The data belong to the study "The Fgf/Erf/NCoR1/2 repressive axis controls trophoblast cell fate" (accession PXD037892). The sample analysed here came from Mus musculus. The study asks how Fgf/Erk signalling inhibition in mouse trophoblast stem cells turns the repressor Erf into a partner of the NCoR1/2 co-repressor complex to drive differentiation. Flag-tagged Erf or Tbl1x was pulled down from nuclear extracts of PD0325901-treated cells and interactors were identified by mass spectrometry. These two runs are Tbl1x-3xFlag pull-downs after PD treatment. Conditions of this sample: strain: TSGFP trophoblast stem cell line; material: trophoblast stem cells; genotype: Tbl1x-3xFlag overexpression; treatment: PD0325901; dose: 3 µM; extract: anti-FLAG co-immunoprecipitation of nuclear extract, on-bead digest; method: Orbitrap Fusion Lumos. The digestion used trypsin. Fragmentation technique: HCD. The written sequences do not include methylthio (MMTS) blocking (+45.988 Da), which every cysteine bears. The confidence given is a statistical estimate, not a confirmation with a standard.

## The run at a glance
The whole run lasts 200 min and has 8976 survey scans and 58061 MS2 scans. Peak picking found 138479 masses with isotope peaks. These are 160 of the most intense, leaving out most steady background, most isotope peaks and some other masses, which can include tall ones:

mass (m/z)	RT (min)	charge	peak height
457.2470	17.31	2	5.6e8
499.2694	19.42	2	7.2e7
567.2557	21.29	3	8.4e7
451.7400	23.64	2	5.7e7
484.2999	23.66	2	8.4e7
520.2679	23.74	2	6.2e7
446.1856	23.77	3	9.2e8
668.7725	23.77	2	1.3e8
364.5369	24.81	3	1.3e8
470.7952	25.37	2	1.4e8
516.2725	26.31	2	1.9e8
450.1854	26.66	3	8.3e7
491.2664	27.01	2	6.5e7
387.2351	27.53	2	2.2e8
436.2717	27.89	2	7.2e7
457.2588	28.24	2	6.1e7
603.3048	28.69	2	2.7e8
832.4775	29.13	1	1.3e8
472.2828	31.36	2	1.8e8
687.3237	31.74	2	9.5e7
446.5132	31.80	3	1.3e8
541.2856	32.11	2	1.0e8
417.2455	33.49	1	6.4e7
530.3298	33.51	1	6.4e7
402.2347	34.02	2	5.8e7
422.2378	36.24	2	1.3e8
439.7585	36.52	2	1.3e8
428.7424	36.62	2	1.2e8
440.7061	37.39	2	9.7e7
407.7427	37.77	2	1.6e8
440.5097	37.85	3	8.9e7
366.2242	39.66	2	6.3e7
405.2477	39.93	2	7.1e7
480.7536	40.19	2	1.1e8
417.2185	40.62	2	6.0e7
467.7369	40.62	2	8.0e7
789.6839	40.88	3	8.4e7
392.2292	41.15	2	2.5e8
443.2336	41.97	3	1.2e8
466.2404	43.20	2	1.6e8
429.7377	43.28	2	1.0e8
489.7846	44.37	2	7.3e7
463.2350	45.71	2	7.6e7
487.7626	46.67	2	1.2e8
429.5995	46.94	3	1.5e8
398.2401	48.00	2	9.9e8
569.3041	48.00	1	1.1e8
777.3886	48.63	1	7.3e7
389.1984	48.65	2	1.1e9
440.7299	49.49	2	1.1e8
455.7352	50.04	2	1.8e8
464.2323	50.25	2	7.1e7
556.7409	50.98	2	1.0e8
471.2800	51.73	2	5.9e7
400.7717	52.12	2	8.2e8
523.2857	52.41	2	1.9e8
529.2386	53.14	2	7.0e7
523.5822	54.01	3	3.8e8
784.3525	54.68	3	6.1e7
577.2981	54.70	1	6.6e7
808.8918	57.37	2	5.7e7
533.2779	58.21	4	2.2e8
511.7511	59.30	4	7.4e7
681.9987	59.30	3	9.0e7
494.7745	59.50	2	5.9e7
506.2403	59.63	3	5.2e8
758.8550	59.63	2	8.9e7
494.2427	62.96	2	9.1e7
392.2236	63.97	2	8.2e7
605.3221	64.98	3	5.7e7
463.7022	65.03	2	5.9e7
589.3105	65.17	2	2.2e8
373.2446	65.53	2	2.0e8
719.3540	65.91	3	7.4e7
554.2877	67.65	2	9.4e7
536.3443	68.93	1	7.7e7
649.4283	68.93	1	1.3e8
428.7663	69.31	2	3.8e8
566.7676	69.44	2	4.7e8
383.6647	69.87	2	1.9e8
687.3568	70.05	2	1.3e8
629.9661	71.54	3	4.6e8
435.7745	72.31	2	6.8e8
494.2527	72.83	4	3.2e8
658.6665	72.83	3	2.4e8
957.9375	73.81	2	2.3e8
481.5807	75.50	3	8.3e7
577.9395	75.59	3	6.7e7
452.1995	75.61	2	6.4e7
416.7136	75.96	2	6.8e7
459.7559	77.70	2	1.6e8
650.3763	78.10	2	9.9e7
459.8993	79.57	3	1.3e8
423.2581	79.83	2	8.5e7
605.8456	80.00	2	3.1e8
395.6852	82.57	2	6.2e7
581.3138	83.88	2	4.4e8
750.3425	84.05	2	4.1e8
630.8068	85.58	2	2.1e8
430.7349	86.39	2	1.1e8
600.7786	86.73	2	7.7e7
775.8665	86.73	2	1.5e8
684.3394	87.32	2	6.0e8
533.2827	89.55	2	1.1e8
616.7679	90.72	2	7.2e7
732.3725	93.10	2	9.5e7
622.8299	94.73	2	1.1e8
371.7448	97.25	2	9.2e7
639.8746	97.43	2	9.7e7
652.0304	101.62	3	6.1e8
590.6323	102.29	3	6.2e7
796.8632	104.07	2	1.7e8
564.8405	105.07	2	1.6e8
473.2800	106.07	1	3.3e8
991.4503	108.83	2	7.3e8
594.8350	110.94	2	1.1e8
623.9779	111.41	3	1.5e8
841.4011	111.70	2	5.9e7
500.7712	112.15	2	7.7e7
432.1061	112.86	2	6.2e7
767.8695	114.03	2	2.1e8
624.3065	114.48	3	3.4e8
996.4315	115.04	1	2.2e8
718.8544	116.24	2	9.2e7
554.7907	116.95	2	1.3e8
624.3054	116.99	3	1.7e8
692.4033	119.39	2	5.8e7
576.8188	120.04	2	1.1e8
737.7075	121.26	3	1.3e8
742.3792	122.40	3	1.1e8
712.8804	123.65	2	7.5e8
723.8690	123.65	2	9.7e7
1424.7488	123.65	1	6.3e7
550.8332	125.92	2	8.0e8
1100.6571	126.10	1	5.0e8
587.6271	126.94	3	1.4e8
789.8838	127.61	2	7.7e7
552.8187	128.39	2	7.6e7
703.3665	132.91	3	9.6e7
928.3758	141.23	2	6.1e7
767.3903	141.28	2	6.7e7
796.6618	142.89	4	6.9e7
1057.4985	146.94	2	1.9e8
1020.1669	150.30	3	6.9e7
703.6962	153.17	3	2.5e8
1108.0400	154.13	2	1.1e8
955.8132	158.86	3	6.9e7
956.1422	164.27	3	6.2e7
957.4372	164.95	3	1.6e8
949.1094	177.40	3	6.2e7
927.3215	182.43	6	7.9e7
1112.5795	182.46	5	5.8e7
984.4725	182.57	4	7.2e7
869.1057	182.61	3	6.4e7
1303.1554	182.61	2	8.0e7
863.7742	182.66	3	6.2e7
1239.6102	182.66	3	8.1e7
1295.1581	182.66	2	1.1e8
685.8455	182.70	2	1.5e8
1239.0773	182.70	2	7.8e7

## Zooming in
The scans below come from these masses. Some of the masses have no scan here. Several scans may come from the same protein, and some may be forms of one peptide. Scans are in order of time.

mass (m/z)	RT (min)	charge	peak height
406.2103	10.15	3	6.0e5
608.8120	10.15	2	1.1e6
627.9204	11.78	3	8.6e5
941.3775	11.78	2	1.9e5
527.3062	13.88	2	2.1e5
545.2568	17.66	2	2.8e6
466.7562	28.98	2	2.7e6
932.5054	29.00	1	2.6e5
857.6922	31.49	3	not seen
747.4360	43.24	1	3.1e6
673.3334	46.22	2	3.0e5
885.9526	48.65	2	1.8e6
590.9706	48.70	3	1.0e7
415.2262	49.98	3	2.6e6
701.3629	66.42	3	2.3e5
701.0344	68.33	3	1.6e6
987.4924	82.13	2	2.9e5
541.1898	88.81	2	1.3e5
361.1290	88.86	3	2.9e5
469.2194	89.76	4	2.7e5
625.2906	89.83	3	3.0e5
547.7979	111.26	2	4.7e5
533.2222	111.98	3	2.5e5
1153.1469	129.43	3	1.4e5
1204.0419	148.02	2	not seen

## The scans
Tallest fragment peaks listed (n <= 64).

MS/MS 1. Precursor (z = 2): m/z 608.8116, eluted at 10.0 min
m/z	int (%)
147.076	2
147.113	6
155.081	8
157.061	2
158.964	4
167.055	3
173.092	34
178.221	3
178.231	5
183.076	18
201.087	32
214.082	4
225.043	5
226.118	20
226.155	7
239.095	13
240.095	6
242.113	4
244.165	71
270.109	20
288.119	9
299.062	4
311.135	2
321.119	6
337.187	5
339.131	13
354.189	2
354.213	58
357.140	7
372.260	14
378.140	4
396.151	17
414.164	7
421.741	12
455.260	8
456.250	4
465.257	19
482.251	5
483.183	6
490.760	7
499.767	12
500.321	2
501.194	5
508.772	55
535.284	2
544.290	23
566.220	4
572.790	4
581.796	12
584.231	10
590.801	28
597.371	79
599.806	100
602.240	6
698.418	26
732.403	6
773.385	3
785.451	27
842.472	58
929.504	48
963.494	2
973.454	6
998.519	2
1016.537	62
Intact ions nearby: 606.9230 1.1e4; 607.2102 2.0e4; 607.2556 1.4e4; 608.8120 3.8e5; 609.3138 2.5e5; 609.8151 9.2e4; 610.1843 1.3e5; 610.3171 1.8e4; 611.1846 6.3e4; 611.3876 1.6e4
Peaks accounted for: 147.113 (y1), 244.165 (y2), 372.260 (y3), 500.321 (y4), 597.371 (y5), 698.418 (y6), 785.451 (y7), 842.472 (y8), 421.741 (y8(2+)), 929.504 (y9), 465.257 (y9(2+)), 1016.537 (y10), 508.772 (y10(2+)), 544.290 (y11(2+)), 201.087 (b2), 288.119 (b3), 973.454 (b10), 226.155 (y2-H2O), 456.250 (y9-H2O(2+)), 998.519 (y10-H2O), 499.767 (y10-H2O(2+)), 535.284 (y11-H2O(2+)), 183.076 (b2-H2O), 270.109 (b3-H2O), 357.140 (b4-H2O), 414.164 (b5-H2O), 501.194 (b6-H2O), 602.240 (b7-H2O), 173.092 (a2), 599.806 (precursor-H2O(2+)), 226.118 (int(PQ)), 354.213 (int(PQK)), 455.260 (int(TPQK))
Matches:
- EASSGSTPQKPK (99%)

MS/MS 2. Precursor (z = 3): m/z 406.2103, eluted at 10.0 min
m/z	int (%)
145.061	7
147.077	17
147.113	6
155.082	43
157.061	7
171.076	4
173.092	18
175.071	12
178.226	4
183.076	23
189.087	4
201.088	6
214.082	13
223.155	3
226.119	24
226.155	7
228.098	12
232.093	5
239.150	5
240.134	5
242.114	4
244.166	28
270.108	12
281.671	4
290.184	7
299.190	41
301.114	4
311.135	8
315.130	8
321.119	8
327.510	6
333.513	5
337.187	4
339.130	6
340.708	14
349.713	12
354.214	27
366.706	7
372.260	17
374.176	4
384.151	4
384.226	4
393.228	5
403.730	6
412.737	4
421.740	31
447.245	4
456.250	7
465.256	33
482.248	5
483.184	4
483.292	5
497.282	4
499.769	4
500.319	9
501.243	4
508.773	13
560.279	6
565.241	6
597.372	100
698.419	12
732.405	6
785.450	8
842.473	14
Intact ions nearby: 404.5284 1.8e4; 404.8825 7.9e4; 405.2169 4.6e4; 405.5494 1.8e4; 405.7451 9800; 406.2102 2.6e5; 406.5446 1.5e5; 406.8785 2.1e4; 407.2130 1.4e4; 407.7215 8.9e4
Same neutral mass as scan 1, in a different charge state and at about the same time. The peaks in common include that scan's y4, y5, y6, y7, y8, y8(2+), y9(2+) and y10(2+).
Peaks accounted for: 147.113 (y1), 244.166 (y2), 372.260 (y3), 500.319 (y4), 597.372 (y5), 299.190 (y5(2+)), 698.419 (y6), 349.713 (y6(2+)), 785.450 (y7), 393.228 (y7(2+)), 842.473 (y8), 421.740 (y8(2+)), 465.256 (y9(2+)), 508.773 (y10(2+)), 201.088 (b2), 226.155 (y2-H2O), 483.292 (y4-NH3), 340.708 (y6-H2O(2+)), 384.226 (y7-H2O(2+)), 412.737 (y8-H2O(2+)), 456.250 (y9-H2O(2+)), 499.769 (y10-H2O(2+)), 183.076 (b2-H2O), 270.108 (b3-H2O), 173.092 (a2), 145.061 (int(SG)), 147.077 (int(SS-CO)), 157.061 (int(SS-H2O)), 171.076 (int(ST-H2O)), 175.071 (int(SS)), 189.087 (int(ST)), 214.082 (int(SSG-H2O)), 226.119 (int(PQ)), 232.093 (int(SSG)), 354.214 (int(PQK))
Matches:
- EASSGSTPQKPK (99%)

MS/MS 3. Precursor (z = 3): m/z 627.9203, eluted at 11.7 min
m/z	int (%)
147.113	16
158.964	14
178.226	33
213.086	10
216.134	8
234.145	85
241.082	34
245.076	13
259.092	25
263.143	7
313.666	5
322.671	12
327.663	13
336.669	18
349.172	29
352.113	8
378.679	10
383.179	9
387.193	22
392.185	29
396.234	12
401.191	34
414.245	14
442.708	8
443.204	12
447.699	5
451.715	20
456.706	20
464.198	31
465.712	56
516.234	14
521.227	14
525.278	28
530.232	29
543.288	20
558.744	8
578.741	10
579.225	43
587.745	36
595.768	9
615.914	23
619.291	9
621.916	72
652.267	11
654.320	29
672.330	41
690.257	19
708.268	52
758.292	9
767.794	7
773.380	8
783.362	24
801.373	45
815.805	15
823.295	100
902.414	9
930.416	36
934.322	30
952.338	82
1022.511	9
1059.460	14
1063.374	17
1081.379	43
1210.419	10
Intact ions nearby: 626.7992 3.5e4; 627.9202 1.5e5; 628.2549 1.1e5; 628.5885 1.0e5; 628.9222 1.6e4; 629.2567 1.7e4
Peaks accounted for: 147.113 (y1), 234.145 (y2), 349.172 (y3), 464.198 (y4), 579.225 (y5), 708.268 (y6), 823.295 (y7), 952.338 (y8), 1081.379 (y9), 1210.419 (y10), 414.245 (b3), 543.288 (b4), 672.330 (b5), 336.669 (b5(2+)), 801.373 (b6), 401.191 (b6(2+)), 930.416 (b7), 465.712 (b7(2+)), 1059.460 (b8), 530.232 (b8(2+)), 587.745 (b9(2+)), 652.267 (b10(2+)), 216.134 (y2-H2O), 690.257 (y6-H2O), 934.322 (y8-H2O), 1063.374 (y9-H2O), 396.234 (b3-H2O), 525.278 (b4-H2O), 263.143 (b4-H2O(2+)), 654.320 (b5-H2O), 327.663 (b5-H2O(2+)), 783.362 (b6-H2O), 392.185 (b6-H2O(2+)), 456.706 (b7-H2O(2+)), 521.227 (b8-H2O(2+)), 578.741 (b9-H2O(2+)), 758.292 (b12-H2O(2+)), 815.805 (b13-H2O(2+)), 773.380 (a6), 621.916 (precursor-H2O(3+)), 241.082 (int(EE-H2O)), 245.076 (int(ED)), 259.092 (int(EE))
Matches:
- RKEEEEEEDEDDDSK (99%)

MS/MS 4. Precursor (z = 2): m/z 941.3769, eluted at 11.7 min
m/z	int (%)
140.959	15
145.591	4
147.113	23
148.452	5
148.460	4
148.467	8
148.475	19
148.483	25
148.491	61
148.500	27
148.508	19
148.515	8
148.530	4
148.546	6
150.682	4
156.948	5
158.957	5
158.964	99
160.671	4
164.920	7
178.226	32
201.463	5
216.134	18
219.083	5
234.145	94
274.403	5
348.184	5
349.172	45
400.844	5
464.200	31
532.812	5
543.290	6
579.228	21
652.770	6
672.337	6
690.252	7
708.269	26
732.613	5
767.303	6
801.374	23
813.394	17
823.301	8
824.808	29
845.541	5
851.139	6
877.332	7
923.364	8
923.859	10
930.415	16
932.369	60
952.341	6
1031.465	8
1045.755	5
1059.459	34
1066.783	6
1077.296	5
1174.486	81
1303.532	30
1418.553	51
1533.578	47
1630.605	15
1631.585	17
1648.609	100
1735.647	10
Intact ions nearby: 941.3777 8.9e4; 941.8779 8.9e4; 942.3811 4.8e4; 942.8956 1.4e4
The same neutral mass as scan 3, at another charge and at about the same time. Shared peaks include scan 3's y1, y2, y3, y4, y5, y6, y7 and y8.
Peaks accounted for: 147.113 (y1), 234.145 (y2), 349.172 (y3), 464.200 (y4), 579.228 (y5), 708.269 (y6), 823.301 (y7), 952.341 (y8), 543.290 (b4), 672.337 (b5), 801.374 (b6), 930.415 (b7), 1059.459 (b8), 1174.486 (b9), 1303.532 (b10), 1418.553 (b11), 1533.578 (b12), 767.303 (b12(2+)), 1648.609 (b13), 824.808 (b13(2+)), 1735.647 (b14), 216.134 (y2-H2O), 690.252 (y6-H2O), 1630.605 (b13-H2O), 1631.585 (b13-NH3), 1031.465 (a8), 932.369 (precursor-H2O(2+))
Matches:
- RKEEEEEEDEDDDSK (99%)

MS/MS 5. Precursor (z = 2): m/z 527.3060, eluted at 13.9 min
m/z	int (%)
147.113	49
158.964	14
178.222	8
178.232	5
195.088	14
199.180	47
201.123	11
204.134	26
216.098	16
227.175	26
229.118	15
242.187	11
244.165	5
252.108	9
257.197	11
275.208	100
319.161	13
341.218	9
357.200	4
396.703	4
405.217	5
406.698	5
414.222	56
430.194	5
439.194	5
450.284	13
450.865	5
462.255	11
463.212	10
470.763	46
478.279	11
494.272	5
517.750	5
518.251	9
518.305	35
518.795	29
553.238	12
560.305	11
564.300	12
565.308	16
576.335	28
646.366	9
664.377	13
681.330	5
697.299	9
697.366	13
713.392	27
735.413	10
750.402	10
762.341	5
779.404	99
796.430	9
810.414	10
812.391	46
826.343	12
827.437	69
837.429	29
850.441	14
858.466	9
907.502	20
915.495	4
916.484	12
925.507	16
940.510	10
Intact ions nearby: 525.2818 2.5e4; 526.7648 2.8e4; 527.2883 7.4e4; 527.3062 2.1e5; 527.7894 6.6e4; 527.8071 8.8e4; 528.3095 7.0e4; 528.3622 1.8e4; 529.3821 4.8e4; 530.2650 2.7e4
Peaks accounted for: 147.113 (y1), 275.208 (y2), 576.335 (y5), 713.392 (y6), 357.200 (y6(2+)), 827.437 (y7), 414.222 (y7(2+)), 470.763 (y8(2+)), 227.175 (b2), 341.218 (b3), 478.279 (b4), 565.308 (b5), 664.377 (b6), 779.404 (b7), 907.502 (b8), 257.197 (y2-H2O), 810.414 (y7-NH3), 405.217 (y7-H2O(2+)), 462.255 (y8-NH3(2+)), 646.366 (b6-H2O), 199.180 (a2), 450.284 (a4), 518.305 (precursor-H2O(2+)), 518.795 (precursor-NH3(2+)), 252.108 (int(NH)), 439.194 (int(HSVD))
Matches:
- ILNHSVDKK (99%)

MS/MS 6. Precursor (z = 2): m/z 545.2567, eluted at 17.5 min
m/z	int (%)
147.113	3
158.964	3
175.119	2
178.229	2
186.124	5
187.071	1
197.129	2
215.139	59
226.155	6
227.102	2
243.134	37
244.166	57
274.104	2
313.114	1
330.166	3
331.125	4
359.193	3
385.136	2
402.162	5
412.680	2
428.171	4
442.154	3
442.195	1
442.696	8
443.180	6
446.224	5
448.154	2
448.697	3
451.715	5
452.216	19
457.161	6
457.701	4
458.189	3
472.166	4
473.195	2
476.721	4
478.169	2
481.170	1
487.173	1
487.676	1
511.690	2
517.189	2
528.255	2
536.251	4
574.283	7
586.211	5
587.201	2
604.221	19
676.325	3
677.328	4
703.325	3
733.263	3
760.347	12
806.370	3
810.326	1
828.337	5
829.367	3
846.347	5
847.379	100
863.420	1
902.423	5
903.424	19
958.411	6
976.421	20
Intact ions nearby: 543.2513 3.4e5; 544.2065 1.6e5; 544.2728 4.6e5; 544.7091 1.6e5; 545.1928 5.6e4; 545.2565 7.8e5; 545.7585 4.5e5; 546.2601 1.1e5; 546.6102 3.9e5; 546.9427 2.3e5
Peaks accounted for: 147.113 (y1), 244.166 (y2), 359.193 (y3), 446.224 (y4), 574.283 (y5), 703.325 (y6), 760.347 (y7), 847.379 (y8), 976.421 (y9), 243.134 (b2), 330.166 (b3), 846.347 (b8), 226.155 (y2-H2O), 829.367 (y8-H2O), 958.411 (y9-H2O), 828.337 (b8-H2O), 215.139 (a2), 536.251 (precursor-H2O(2+)), 187.071 (int(GE)), 274.104 (int(ESG)), 313.114 (int(QSD-H2O)), 331.125 (int(QSD)), 402.162 (int(SGEQ))
Matches:
- LESGEQSDPK (99%)

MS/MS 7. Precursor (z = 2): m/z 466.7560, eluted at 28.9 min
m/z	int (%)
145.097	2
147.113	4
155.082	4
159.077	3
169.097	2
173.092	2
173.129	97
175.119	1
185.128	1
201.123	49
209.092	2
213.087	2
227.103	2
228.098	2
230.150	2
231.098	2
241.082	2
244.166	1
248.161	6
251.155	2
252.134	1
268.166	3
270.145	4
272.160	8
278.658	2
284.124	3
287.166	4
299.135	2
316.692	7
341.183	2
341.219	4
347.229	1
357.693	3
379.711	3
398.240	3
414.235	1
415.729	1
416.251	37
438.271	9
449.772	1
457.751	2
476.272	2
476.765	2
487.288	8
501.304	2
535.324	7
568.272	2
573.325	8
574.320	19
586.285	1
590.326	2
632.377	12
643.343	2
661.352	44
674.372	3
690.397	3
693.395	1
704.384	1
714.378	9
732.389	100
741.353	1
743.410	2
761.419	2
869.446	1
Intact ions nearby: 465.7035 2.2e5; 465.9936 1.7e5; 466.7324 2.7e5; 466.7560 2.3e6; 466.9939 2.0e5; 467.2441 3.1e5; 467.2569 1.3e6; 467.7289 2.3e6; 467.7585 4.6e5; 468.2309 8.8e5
Peaks accounted for: 147.113 (y1), 248.161 (y2), 416.251 (y4), 487.288 (y5), 574.320 (y6), 661.352 (y7), 732.389 (y8), 201.123 (b2), 272.160 (b3), 230.150 (y2-H2O), 398.240 (y4-H2O), 278.658 (y6-H2O(2+)), 643.343 (y7-H2O), 714.378 (y8-H2O), 357.693 (y8-H2O(2+)), 414.235 (y9-H2O(2+)), 341.183 (b4-H2O), 173.129 (a2), 244.166 (a3), 457.751 (precursor-H2O(2+)), 145.097 (int(AT-CO)), 155.082 (int(AT-H2O)), 159.077 (int(AS)), 169.097 (int(AP)), 173.092 (int(AT)), 185.128 (int(LA)), 252.134 (int(PAT-H2O)), 270.145 (int(PAT))
Matches:
- SLASSAPATK (99%)

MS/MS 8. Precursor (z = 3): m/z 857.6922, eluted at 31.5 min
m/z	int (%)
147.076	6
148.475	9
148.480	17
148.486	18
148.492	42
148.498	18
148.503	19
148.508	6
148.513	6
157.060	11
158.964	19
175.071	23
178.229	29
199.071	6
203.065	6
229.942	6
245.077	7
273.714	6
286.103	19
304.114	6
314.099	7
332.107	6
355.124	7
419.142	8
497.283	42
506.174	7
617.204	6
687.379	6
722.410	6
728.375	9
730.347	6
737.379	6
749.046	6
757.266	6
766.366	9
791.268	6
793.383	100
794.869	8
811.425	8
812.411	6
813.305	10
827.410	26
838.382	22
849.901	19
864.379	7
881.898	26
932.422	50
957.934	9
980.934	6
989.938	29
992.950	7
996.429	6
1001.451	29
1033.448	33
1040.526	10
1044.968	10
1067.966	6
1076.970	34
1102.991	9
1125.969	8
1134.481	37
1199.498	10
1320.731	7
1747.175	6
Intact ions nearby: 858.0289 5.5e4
Peaks accounted for: 730.347 (y12(2+)), 794.869 (y13(2+)), 838.382 (y14(2+)), 881.898 (y15(2+)), 932.422 (y16(2+)), 989.938 (y17(2+)), 1033.448 (y18(2+)), 1076.970 (y19(2+)), 1134.481 (y20(2+)), 175.071 (b2), 304.114 (b3), 419.142 (b4), 506.174 (b5), 849.901 (y15-CH4SO(2+)), 957.934 (y17-CH4SO(2+)), 980.934 (y17-H2O(2+)), 1001.451 (y18-CH4SO(2+)), 1044.968 (y19-CH4SO(2+)), 1067.966 (y19-H2O(2+)), 1125.969 (y20-NH3(2+)), 157.060 (b2-H2O), 286.103 (b3-H2O), 791.268 (b8-H2O), 147.076 (a2), 314.099 (int(SED-H2O)), 332.107 (int(SED))
Matches:
- SSEDSSDTSSEDEEDAKRPQM(ox)PK (90%)

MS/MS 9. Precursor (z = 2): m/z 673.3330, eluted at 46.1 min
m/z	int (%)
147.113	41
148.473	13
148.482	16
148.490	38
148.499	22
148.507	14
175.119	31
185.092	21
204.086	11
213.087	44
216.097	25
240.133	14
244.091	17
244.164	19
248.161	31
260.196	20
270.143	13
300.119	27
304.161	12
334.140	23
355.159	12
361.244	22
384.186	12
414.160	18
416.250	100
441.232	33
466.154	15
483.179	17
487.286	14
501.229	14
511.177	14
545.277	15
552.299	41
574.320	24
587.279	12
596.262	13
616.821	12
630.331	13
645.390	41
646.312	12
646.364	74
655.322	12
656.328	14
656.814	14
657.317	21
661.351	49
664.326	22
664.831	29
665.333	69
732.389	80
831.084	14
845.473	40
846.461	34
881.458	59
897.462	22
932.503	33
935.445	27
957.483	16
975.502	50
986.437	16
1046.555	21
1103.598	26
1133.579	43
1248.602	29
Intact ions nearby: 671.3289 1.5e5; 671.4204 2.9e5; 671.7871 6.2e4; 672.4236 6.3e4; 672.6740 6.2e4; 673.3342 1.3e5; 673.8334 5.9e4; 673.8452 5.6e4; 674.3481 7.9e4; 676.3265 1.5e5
Relative to scan 7, this peptide measures about 413.15 Da heavier. The peaks in common include scan 7's y1, y2, y4, y5, y6, y7 and y8.
Peaks accounted for: 147.113 (y1), 248.161 (y2), 416.250 (y4), 487.286 (y5), 574.320 (y6), 661.351 (y7), 732.389 (y8), 845.473 (y9), 932.503 (y10), 1046.555 (y11), 1133.579 (y12), 1248.602 (y13), 213.087 (b2), 300.119 (b3), 414.160 (b4), 483.179 (b5-H2O), 596.262 (b6-H2O), 185.092 (a2), 664.326 (precursor-H2O(2+)), 240.133 (int(APA)), 270.143 (int(PAT)), 664.831 (precursor-H2O(2+) iso1)
Matches:
- PDSNSLASSAPATK (99%)

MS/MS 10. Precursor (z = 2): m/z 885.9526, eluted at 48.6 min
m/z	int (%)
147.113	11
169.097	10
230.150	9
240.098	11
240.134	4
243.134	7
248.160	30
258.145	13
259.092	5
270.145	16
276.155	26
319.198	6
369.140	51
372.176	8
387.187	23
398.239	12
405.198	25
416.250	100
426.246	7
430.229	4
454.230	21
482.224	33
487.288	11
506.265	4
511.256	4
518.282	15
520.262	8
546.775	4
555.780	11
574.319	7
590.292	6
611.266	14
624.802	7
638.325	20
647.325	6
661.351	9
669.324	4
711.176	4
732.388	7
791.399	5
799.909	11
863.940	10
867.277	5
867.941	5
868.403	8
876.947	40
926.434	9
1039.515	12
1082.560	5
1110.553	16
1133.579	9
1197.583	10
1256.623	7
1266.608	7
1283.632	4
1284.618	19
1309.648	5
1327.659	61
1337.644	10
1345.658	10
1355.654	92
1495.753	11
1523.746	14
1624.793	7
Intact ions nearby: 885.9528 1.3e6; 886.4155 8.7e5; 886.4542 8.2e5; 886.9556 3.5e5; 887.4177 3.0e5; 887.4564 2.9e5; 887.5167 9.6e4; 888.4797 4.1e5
Compared with scan 9, the neutral mass is about 425.24 Da heavier. Recurring here: scan 9's y1, y2, y4, y5, y6, y7, y8 and y12. Shifted by that mass: that scan's b2 to 638.325 (b6 here).
Peaks accounted for: 147.113 (y1), 248.160 (y2), 319.198 (y3), 416.250 (y4), 487.288 (y5), 574.319 (y6), 661.351 (y7), 732.388 (y8), 1133.579 (y12), 624.802 (y13(2+)), 1345.658 (y14), 799.909 (y16(2+)), 270.145 (b3), 426.246 (b4), 638.325 (b6), 926.434 (b9), 1039.515 (b10), 520.262 (b10(2+)), 1110.553 (b11), 555.780 (b11(2+)), 1197.583 (b12), 1284.618 (b13), 1355.654 (b14), 1523.746 (b16), 1624.793 (b17), 230.150 (y2-H2O), 398.239 (y4-H2O), 1327.659 (y14-H2O), 791.399 (y16-NH3(2+)), 511.256 (b10-H2O(2+)), 546.775 (b11-H2O(2+)), 590.292 (b12-H2O(2+)), 1266.608 (b13-H2O), 1337.644 (b14-H2O), 669.324 (b14-H2O(2+)), 1082.560 (a11), 1256.623 (a13), 1495.753 (a16), 876.947 (precursor-H2O(2+)), 169.097 (int(AP)), 240.134 (int(APA))
Matches:
- ATPRPDSNSLASSAPATK (99%)

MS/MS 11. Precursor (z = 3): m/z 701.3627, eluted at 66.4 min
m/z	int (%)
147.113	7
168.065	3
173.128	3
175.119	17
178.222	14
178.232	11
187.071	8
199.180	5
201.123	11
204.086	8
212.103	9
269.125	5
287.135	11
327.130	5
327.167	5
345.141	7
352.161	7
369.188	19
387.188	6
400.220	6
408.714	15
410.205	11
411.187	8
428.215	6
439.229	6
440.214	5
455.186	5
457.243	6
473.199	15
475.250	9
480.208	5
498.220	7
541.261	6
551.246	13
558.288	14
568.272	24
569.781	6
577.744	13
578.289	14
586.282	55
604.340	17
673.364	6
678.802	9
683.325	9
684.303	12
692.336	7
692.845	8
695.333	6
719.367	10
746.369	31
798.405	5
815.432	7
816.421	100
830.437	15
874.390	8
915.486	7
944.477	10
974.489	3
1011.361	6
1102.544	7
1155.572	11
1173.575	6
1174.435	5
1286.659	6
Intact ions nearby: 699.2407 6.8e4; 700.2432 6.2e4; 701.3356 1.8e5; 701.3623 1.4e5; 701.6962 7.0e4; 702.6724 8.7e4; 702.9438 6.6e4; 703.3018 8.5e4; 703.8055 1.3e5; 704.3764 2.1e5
Peaks accounted for: 175.119 (y1), 604.340 (y5), 719.367 (y6), 816.421 (y7), 408.714 (y7(2+)), 746.369 (b8), 944.477 (b10), 1173.575 (b12), 1286.659 (b13), 798.405 (y7-H2O), 387.188 (b4-NH3), 1155.572 (b12-H2O), 327.167 (int(PTQ)), 428.215 (int(PTQT))
Matches:
- KSTSSSPAPTQTLPN(deam)SITQR (90%)

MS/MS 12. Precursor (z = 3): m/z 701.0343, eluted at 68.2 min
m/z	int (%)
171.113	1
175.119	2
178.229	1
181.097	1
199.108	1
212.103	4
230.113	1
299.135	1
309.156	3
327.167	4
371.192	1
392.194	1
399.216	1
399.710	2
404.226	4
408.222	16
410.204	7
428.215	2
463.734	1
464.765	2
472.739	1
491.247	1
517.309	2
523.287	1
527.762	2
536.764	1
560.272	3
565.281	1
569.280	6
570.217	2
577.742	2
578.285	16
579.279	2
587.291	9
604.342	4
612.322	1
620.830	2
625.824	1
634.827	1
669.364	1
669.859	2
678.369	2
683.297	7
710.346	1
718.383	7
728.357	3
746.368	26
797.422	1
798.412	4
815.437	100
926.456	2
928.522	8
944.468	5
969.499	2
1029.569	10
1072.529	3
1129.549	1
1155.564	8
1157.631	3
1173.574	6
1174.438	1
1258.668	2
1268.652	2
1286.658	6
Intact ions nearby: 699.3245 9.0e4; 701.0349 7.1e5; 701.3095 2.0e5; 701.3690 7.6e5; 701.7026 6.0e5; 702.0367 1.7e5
Relative to scan 11, this peptide measures about 0.99 Da lighter. Recurring here: that scan's b8, b10, b12, b13, y1 and y5. Moved by the same mass, divided by the ion's charge: that scan's y6 to 718.383, y7 to 815.437, y7(2+) to 408.222.
Peaks accounted for: 175.119 (y1), 404.226 (y3), 517.309 (y4), 604.342 (y5), 718.383 (y6), 815.437 (y7), 408.222 (y7(2+)), 928.522 (y8), 464.765 (y8(2+)), 1029.569 (y9), 1157.631 (y10), 1258.668 (y11), 678.369 (y12(2+)), 491.247 (b5), 746.368 (b8), 944.468 (b10), 472.739 (b10(2+)), 1072.529 (b11), 536.764 (b11(2+)), 1173.574 (b12), 587.291 (b12(2+)), 1286.658 (b13), 797.422 (y7-H2O), 798.412 (y7-NH3), 399.216 (y7-H2O(2+)), 399.710 (y7-NH3(2+)), 620.830 (y11-H2O(2+)), 669.364 (y12-H2O(2+)), 669.859 (y12-NH3(2+)), 199.108 (b2-NH3), 560.272 (b6-H2O), 728.357 (b8-H2O), 926.456 (b10-H2O), 463.734 (b10-H2O(2+)), 527.762 (b11-H2O(2+)), 1155.564 (b12-H2O), 1268.652 (b13-H2O), 634.827 (b13-H2O(2+)), 212.103 (int(PN)), 230.113 (int(TQ)), 299.135 (int(PNS)), 309.156 (int(PTQ-H2O)), 327.167 (int(PTQ)), 428.215 (int(PTQT))
Matches:
- KSTSSSPAPTQTLPNSITQR (99%)

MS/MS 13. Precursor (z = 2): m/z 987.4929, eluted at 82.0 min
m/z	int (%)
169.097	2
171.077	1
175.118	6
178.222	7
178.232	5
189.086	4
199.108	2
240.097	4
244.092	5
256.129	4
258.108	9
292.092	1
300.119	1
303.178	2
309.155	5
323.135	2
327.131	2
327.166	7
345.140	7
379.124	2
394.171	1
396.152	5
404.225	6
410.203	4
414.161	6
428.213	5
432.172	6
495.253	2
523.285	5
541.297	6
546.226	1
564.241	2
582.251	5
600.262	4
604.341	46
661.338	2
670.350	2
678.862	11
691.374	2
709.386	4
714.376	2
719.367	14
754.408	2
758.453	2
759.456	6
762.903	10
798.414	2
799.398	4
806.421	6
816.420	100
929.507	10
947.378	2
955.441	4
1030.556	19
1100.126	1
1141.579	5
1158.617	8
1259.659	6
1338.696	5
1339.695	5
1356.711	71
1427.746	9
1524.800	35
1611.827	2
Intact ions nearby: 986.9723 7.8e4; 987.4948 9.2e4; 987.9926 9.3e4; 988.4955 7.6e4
Relative to scan 11, the neutral mass is about 128.10 Da lighter. The peaks in common include scan 11's y1, y5, y6 and y7.
Peaks accounted for: 175.118 (y1), 303.178 (y2), 404.225 (y3), 604.341 (y5), 719.367 (y6), 816.420 (y7), 929.507 (y8), 1030.556 (y9), 1158.617 (y10), 1259.659 (y11), 1356.711 (y12), 678.862 (y12(2+)), 1427.746 (y13), 714.376 (y13(2+)), 1524.800 (y14), 762.903 (y14(2+)), 1611.827 (y15), 806.421 (y15(2+)), 189.086 (b2), 798.414 (y7-H2O), 799.398 (y7-NH3), 1141.579 (y10-NH3), 1338.696 (y12-H2O), 1339.695 (y12-NH3), 670.350 (y12-NH3(2+)), 171.077 (b2-H2O), 258.108 (b3-H2O), 345.140 (b4-H2O), 432.172 (b5-H2O), 600.262 (b7-H2O), 169.097 (int(PA)), 199.108 (int(PT)), 256.129 (int(SPA)), 300.119 (int(PN(deam)S)), 309.155 (int(PTQ-H2O)), 327.166 (int(PTQ)), 428.213 (int(PTQT)), 495.253 (int(PAPTQ)), 541.297 (int(PTQTL))
Matches:
- STSSSPAPTQTLPN(deam)SITQR (99%)

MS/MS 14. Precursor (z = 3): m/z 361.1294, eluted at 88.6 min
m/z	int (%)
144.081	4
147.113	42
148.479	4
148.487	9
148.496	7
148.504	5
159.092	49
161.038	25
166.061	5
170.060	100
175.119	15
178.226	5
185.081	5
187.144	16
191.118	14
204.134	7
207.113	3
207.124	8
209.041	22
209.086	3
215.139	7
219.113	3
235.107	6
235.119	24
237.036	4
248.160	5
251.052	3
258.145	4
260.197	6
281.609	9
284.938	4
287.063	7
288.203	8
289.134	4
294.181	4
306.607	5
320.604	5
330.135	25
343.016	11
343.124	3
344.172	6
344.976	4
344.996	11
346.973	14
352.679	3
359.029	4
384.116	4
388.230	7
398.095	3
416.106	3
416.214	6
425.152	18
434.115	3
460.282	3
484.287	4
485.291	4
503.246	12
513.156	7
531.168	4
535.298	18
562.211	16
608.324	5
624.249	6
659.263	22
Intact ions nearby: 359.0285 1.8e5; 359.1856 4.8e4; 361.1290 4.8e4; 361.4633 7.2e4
Peaks accounted for: 147.113 (y1), 425.152 (y3), 562.211 (y4), 281.609 (y4(2+)), 659.263 (y5), 330.135 (y5(2+)), 258.145 (y2-H2O), 384.116 (int(CPH)), 398.095 (int(HCE-H2O)), 416.106 (int(HCE)), 513.156 (int(PHCE)), 159.092 (imm. W)
Matches:
- WSCPHCEK (95%)

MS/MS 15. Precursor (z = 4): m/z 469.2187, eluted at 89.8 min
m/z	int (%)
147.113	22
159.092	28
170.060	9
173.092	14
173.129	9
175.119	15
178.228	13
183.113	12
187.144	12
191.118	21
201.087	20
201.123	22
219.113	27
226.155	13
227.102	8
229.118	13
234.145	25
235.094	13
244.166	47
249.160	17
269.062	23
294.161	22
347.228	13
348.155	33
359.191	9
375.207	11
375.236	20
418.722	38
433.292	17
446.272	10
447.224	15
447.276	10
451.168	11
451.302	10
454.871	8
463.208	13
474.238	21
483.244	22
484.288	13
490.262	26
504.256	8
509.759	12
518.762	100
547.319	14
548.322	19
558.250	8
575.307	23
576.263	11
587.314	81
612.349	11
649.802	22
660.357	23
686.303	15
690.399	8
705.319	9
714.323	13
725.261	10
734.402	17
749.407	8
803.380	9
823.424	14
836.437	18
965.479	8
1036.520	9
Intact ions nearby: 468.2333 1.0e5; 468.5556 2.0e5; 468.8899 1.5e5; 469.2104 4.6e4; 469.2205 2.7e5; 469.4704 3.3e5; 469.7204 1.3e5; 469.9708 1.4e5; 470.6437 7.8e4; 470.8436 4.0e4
Peaks accounted for: 147.113 (y1), 234.145 (y2), 347.228 (y3), 484.288 (y4), 612.349 (y5), 749.407 (y6), 375.207 (y6(2+)), 836.437 (y7), 418.722 (y7(2+)), 965.479 (y8), 483.244 (y8(2+)), 1036.520 (y9), 518.762 (y9(2+)), 575.307 (y10(2+)), 649.802 (y11(2+)), 714.323 (y12(2+)), 219.113 (b2), 348.155 (b3), 447.224 (b4), 576.263 (b5), 725.261 (b6), 474.238 (y8-H2O(2+)), 509.759 (y9-H2O(2+)), 705.319 (y12-H2O(2+)), 558.250 (b5-H2O), 191.118 (a2), 173.092 (int(AE-CO)), 173.129 (int(LS-CO)), 183.113 (int(LS-H2O)), 201.087 (int(AE)), 201.123 (int(LS)), 229.118 (int(EV))
Matches:
- FAEVECLAESHQHLSK (99%)

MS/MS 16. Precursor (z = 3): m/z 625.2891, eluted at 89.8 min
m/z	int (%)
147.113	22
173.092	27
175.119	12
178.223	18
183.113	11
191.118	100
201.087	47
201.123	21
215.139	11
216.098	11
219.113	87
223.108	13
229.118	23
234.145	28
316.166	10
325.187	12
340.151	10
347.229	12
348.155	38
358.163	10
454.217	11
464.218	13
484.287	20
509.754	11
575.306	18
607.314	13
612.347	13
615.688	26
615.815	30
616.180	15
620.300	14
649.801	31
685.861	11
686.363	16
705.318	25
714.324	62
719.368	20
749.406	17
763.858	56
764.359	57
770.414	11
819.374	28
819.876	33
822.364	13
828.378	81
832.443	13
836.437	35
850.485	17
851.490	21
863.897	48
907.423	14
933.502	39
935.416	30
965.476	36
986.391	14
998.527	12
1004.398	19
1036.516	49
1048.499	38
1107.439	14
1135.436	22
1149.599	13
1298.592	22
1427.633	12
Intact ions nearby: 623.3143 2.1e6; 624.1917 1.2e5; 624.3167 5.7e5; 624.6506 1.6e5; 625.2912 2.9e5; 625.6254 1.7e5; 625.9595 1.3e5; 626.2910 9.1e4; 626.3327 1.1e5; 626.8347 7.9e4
The same neutral mass as scan 15, at another charge and at about the same time. Recurring here: that scan's y5, y6, y7, y8, y9, y10(2+), y11(2+) and y12(2+).
Peaks accounted for: 147.113 (y1), 234.145 (y2), 347.229 (y3), 484.287 (y4), 612.347 (y5), 749.406 (y6), 836.437 (y7), 965.476 (y8), 1036.516 (y9), 1149.599 (y10), 575.306 (y10(2+)), 1298.592 (y11), 649.801 (y11(2+)), 1427.633 (y12), 714.324 (y12(2+)), 763.858 (y13(2+)), 828.378 (y14(2+)), 863.897 (y15(2+)), 219.113 (b2), 348.155 (b3), 509.754 (y9-H2O(2+)), 705.318 (y12-H2O(2+)), 819.374 (y14-H2O(2+)), 1107.439 (b10-H2O), 191.118 (a2), 173.092 (int(AE-CO)), 183.113 (int(LS-H2O)), 201.087 (int(AE)), 201.123 (int(LS)), 229.118 (int(EV)), 340.151 (int(EVE-H2O)), 358.163 (int(EVE)), 764.359 (y13(2+) iso1), 819.876 (y14-H2O(2+) iso1)
Matches:
- FAEVECLAESHQHLSK (99%)

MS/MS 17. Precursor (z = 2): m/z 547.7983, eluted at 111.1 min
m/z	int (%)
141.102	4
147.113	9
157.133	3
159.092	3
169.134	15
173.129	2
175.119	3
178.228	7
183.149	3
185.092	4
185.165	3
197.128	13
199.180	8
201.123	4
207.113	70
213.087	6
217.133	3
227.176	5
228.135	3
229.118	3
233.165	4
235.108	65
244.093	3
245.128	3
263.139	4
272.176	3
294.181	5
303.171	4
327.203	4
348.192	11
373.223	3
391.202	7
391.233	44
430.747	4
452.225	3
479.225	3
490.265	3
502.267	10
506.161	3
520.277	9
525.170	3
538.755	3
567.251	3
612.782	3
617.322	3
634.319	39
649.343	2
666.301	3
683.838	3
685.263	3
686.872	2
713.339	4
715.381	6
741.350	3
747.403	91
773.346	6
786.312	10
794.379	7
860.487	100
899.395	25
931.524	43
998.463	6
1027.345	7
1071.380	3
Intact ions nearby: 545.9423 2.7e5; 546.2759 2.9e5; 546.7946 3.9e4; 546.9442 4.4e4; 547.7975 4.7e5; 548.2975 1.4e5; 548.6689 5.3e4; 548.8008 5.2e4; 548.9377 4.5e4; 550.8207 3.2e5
Peaks accounted for: 147.113 (y1), 294.181 (y2), 391.233 (y3), 520.277 (y4), 634.319 (y5), 747.403 (y6), 860.487 (y7), 430.747 (y7(2+)), 931.524 (y8), 235.108 (b2), 348.192 (b3), 373.223 (y3-H2O), 502.267 (y4-H2O), 207.113 (a2), 199.180 (int(IL-CO)), 217.133 (int(PF-CO)), 227.176 (int(IL)), 228.135 (int(LN)), 244.093 (int(NE)), 245.128 (int(PF))
Matches:
- YAILNEPFK (99%)

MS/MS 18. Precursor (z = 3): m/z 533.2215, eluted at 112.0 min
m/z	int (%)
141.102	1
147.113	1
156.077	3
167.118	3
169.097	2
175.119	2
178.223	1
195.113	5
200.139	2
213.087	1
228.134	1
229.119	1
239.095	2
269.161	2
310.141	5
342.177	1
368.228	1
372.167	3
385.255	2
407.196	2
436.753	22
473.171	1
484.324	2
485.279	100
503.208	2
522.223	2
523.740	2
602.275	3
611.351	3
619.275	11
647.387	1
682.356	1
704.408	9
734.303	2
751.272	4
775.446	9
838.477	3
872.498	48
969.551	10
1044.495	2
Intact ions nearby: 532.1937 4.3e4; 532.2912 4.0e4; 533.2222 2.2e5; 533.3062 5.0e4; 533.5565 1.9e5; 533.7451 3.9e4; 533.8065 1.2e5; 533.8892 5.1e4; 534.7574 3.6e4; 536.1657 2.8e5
Peaks accounted for: 147.113 (y1), 407.196 (y3), 522.223 (y4), 619.275 (y5), 310.141 (y5(2+)), 734.303 (y6), 372.167 (b3), 503.208 (b4), 602.275 (b5), 751.272 (b6)
Matches:
- AYHMVCLDPDMEK (90%)

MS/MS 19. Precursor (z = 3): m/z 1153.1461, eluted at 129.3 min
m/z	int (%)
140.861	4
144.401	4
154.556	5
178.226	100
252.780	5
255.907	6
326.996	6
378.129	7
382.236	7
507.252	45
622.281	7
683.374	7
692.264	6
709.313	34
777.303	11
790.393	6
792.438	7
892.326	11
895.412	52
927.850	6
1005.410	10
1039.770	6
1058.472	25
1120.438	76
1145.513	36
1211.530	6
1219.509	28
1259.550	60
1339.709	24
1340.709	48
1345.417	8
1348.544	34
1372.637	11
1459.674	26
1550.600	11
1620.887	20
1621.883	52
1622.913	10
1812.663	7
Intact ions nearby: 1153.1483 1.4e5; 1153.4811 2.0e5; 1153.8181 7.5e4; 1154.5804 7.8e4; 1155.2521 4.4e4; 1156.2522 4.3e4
Peaks accounted for: 507.252 (y5), 622.281 (y6), 709.313 (y7), 895.412 (y9), 1058.472 (y10), 1145.513 (y11), 1259.550 (y12), 1372.637 (y13), 1459.674 (y14), 777.303 (b7), 892.326 (b8), 1005.410 (b9), 1120.438 (b10), 1219.509 (b11), 1348.544 (b12), 1550.600 (b14), 378.129 (int(DFD))
Matches:
- RSSSEDDDLDVESDFDDASINSYSVSDGSTSR (99%)

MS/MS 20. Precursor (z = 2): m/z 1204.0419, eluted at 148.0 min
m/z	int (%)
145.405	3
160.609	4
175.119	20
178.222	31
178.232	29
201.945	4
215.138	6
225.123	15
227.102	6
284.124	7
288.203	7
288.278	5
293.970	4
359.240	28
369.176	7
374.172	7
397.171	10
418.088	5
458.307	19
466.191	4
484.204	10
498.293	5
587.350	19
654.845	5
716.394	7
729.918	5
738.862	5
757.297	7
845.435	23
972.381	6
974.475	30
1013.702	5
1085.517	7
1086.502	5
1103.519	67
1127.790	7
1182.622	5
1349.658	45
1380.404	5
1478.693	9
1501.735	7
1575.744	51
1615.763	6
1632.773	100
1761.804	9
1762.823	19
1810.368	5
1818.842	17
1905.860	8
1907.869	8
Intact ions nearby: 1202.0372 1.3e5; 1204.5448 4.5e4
Peaks accounted for: 175.119 (y1), 288.203 (y2), 359.240 (y3), 458.307 (y4), 587.350 (y5), 716.394 (y6), 845.435 (y7), 974.475 (y8), 1103.519 (y9), 1349.658 (y11), 1478.693 (y12), 1575.744 (y13), 1632.773 (y14), 1761.804 (y15), 1818.842 (y16), 1905.860 (y17), 1085.517 (y9-H2O), 1086.502 (y9-NH3), 225.123 (b2-H2O), 397.171 (b4-H2O), 484.204 (b5-H2O), 757.297 (b8-H2O), 215.138 (a2), 227.102 (int(PE)), 284.124 (int(EGP)), 374.172 (int(PEF))
Matches:
- ELGDSSGEGPEFVEEEEEVALR (99%)

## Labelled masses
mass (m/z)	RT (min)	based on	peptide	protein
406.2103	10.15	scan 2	EASSGSTPQKPK	Tcof1
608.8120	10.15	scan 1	EASSGSTPQKPK	Tcof1
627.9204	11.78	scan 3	RKEEEEEEDEDDDSK	Chd4
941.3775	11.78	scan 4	RKEEEEEEDEDDDSK	Chd4
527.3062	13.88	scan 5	ILNHSVDKK	Chd4
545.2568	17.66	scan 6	LESGEQSDPK	Tcof1
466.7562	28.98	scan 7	SLASSAPATK	Tcof1
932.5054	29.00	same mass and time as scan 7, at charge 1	SLASSAPATK	Tcof1
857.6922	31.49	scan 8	SSEDSSDTSSEDEEDAKRPQM(ox)PK	Tcof1
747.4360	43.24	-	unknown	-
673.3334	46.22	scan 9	PDSNSLASSAPATK	Tcof1
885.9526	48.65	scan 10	ATPRPDSNSLASSAPATK	Tcof1
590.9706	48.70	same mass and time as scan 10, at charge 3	ATPRPDSNSLASSAPATK	Tcof1
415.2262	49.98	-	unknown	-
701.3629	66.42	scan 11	KSTSSSPAPTQTLPN(deam)SITQR	Tcof1
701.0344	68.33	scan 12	KSTSSSPAPTQTLPNSITQR	Tcof1
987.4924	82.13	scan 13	STSSSPAPTQTLPN(deam)SITQR	Tcof1
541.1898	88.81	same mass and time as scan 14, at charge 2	WSCPHCEK	Chd4 (or a close relative)
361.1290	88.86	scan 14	WSCPHCEK	Chd4 (or a close relative)
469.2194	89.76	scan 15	FAEVECLAESHQHLSK	Chd4
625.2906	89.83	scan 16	FAEVECLAESHQHLSK	Chd4
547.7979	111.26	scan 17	YAILNEPFK	Chd4
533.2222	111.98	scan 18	AYHMVCLDPDMEK	Chd4
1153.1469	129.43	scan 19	RSSSEDDDLDVESDFDDASINSYSVSDGSTSR	Chd4
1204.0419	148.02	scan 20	ELGDSSGEGPEFVEEEEEVALR	Chd4

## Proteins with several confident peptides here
- Scans 1, 2, 6, 7, 8, 9, 10, 11, 12 and 13: 8 peptides of Treacle protein (Tcof1, O08784). These scans cover residues 989-1011, 1065-1082, 1108-1119, 1123-1142 and 1261-1270 of its 1320 residues.
- Scans 3, 4, 5, 14, 15, 16, 17, 18, 19 and 20: 8 peptides of Chromodomain-helicase-DNA-binding protein 4 (Chd4, Q6PDQ2). These scans cover residues 74-95, 125-139, 300-331, 384-396, 402-409, 620-628, 1761-1769 and 1825-1840 of its 1915 residues. 1 of the peptides could also come from a close relative.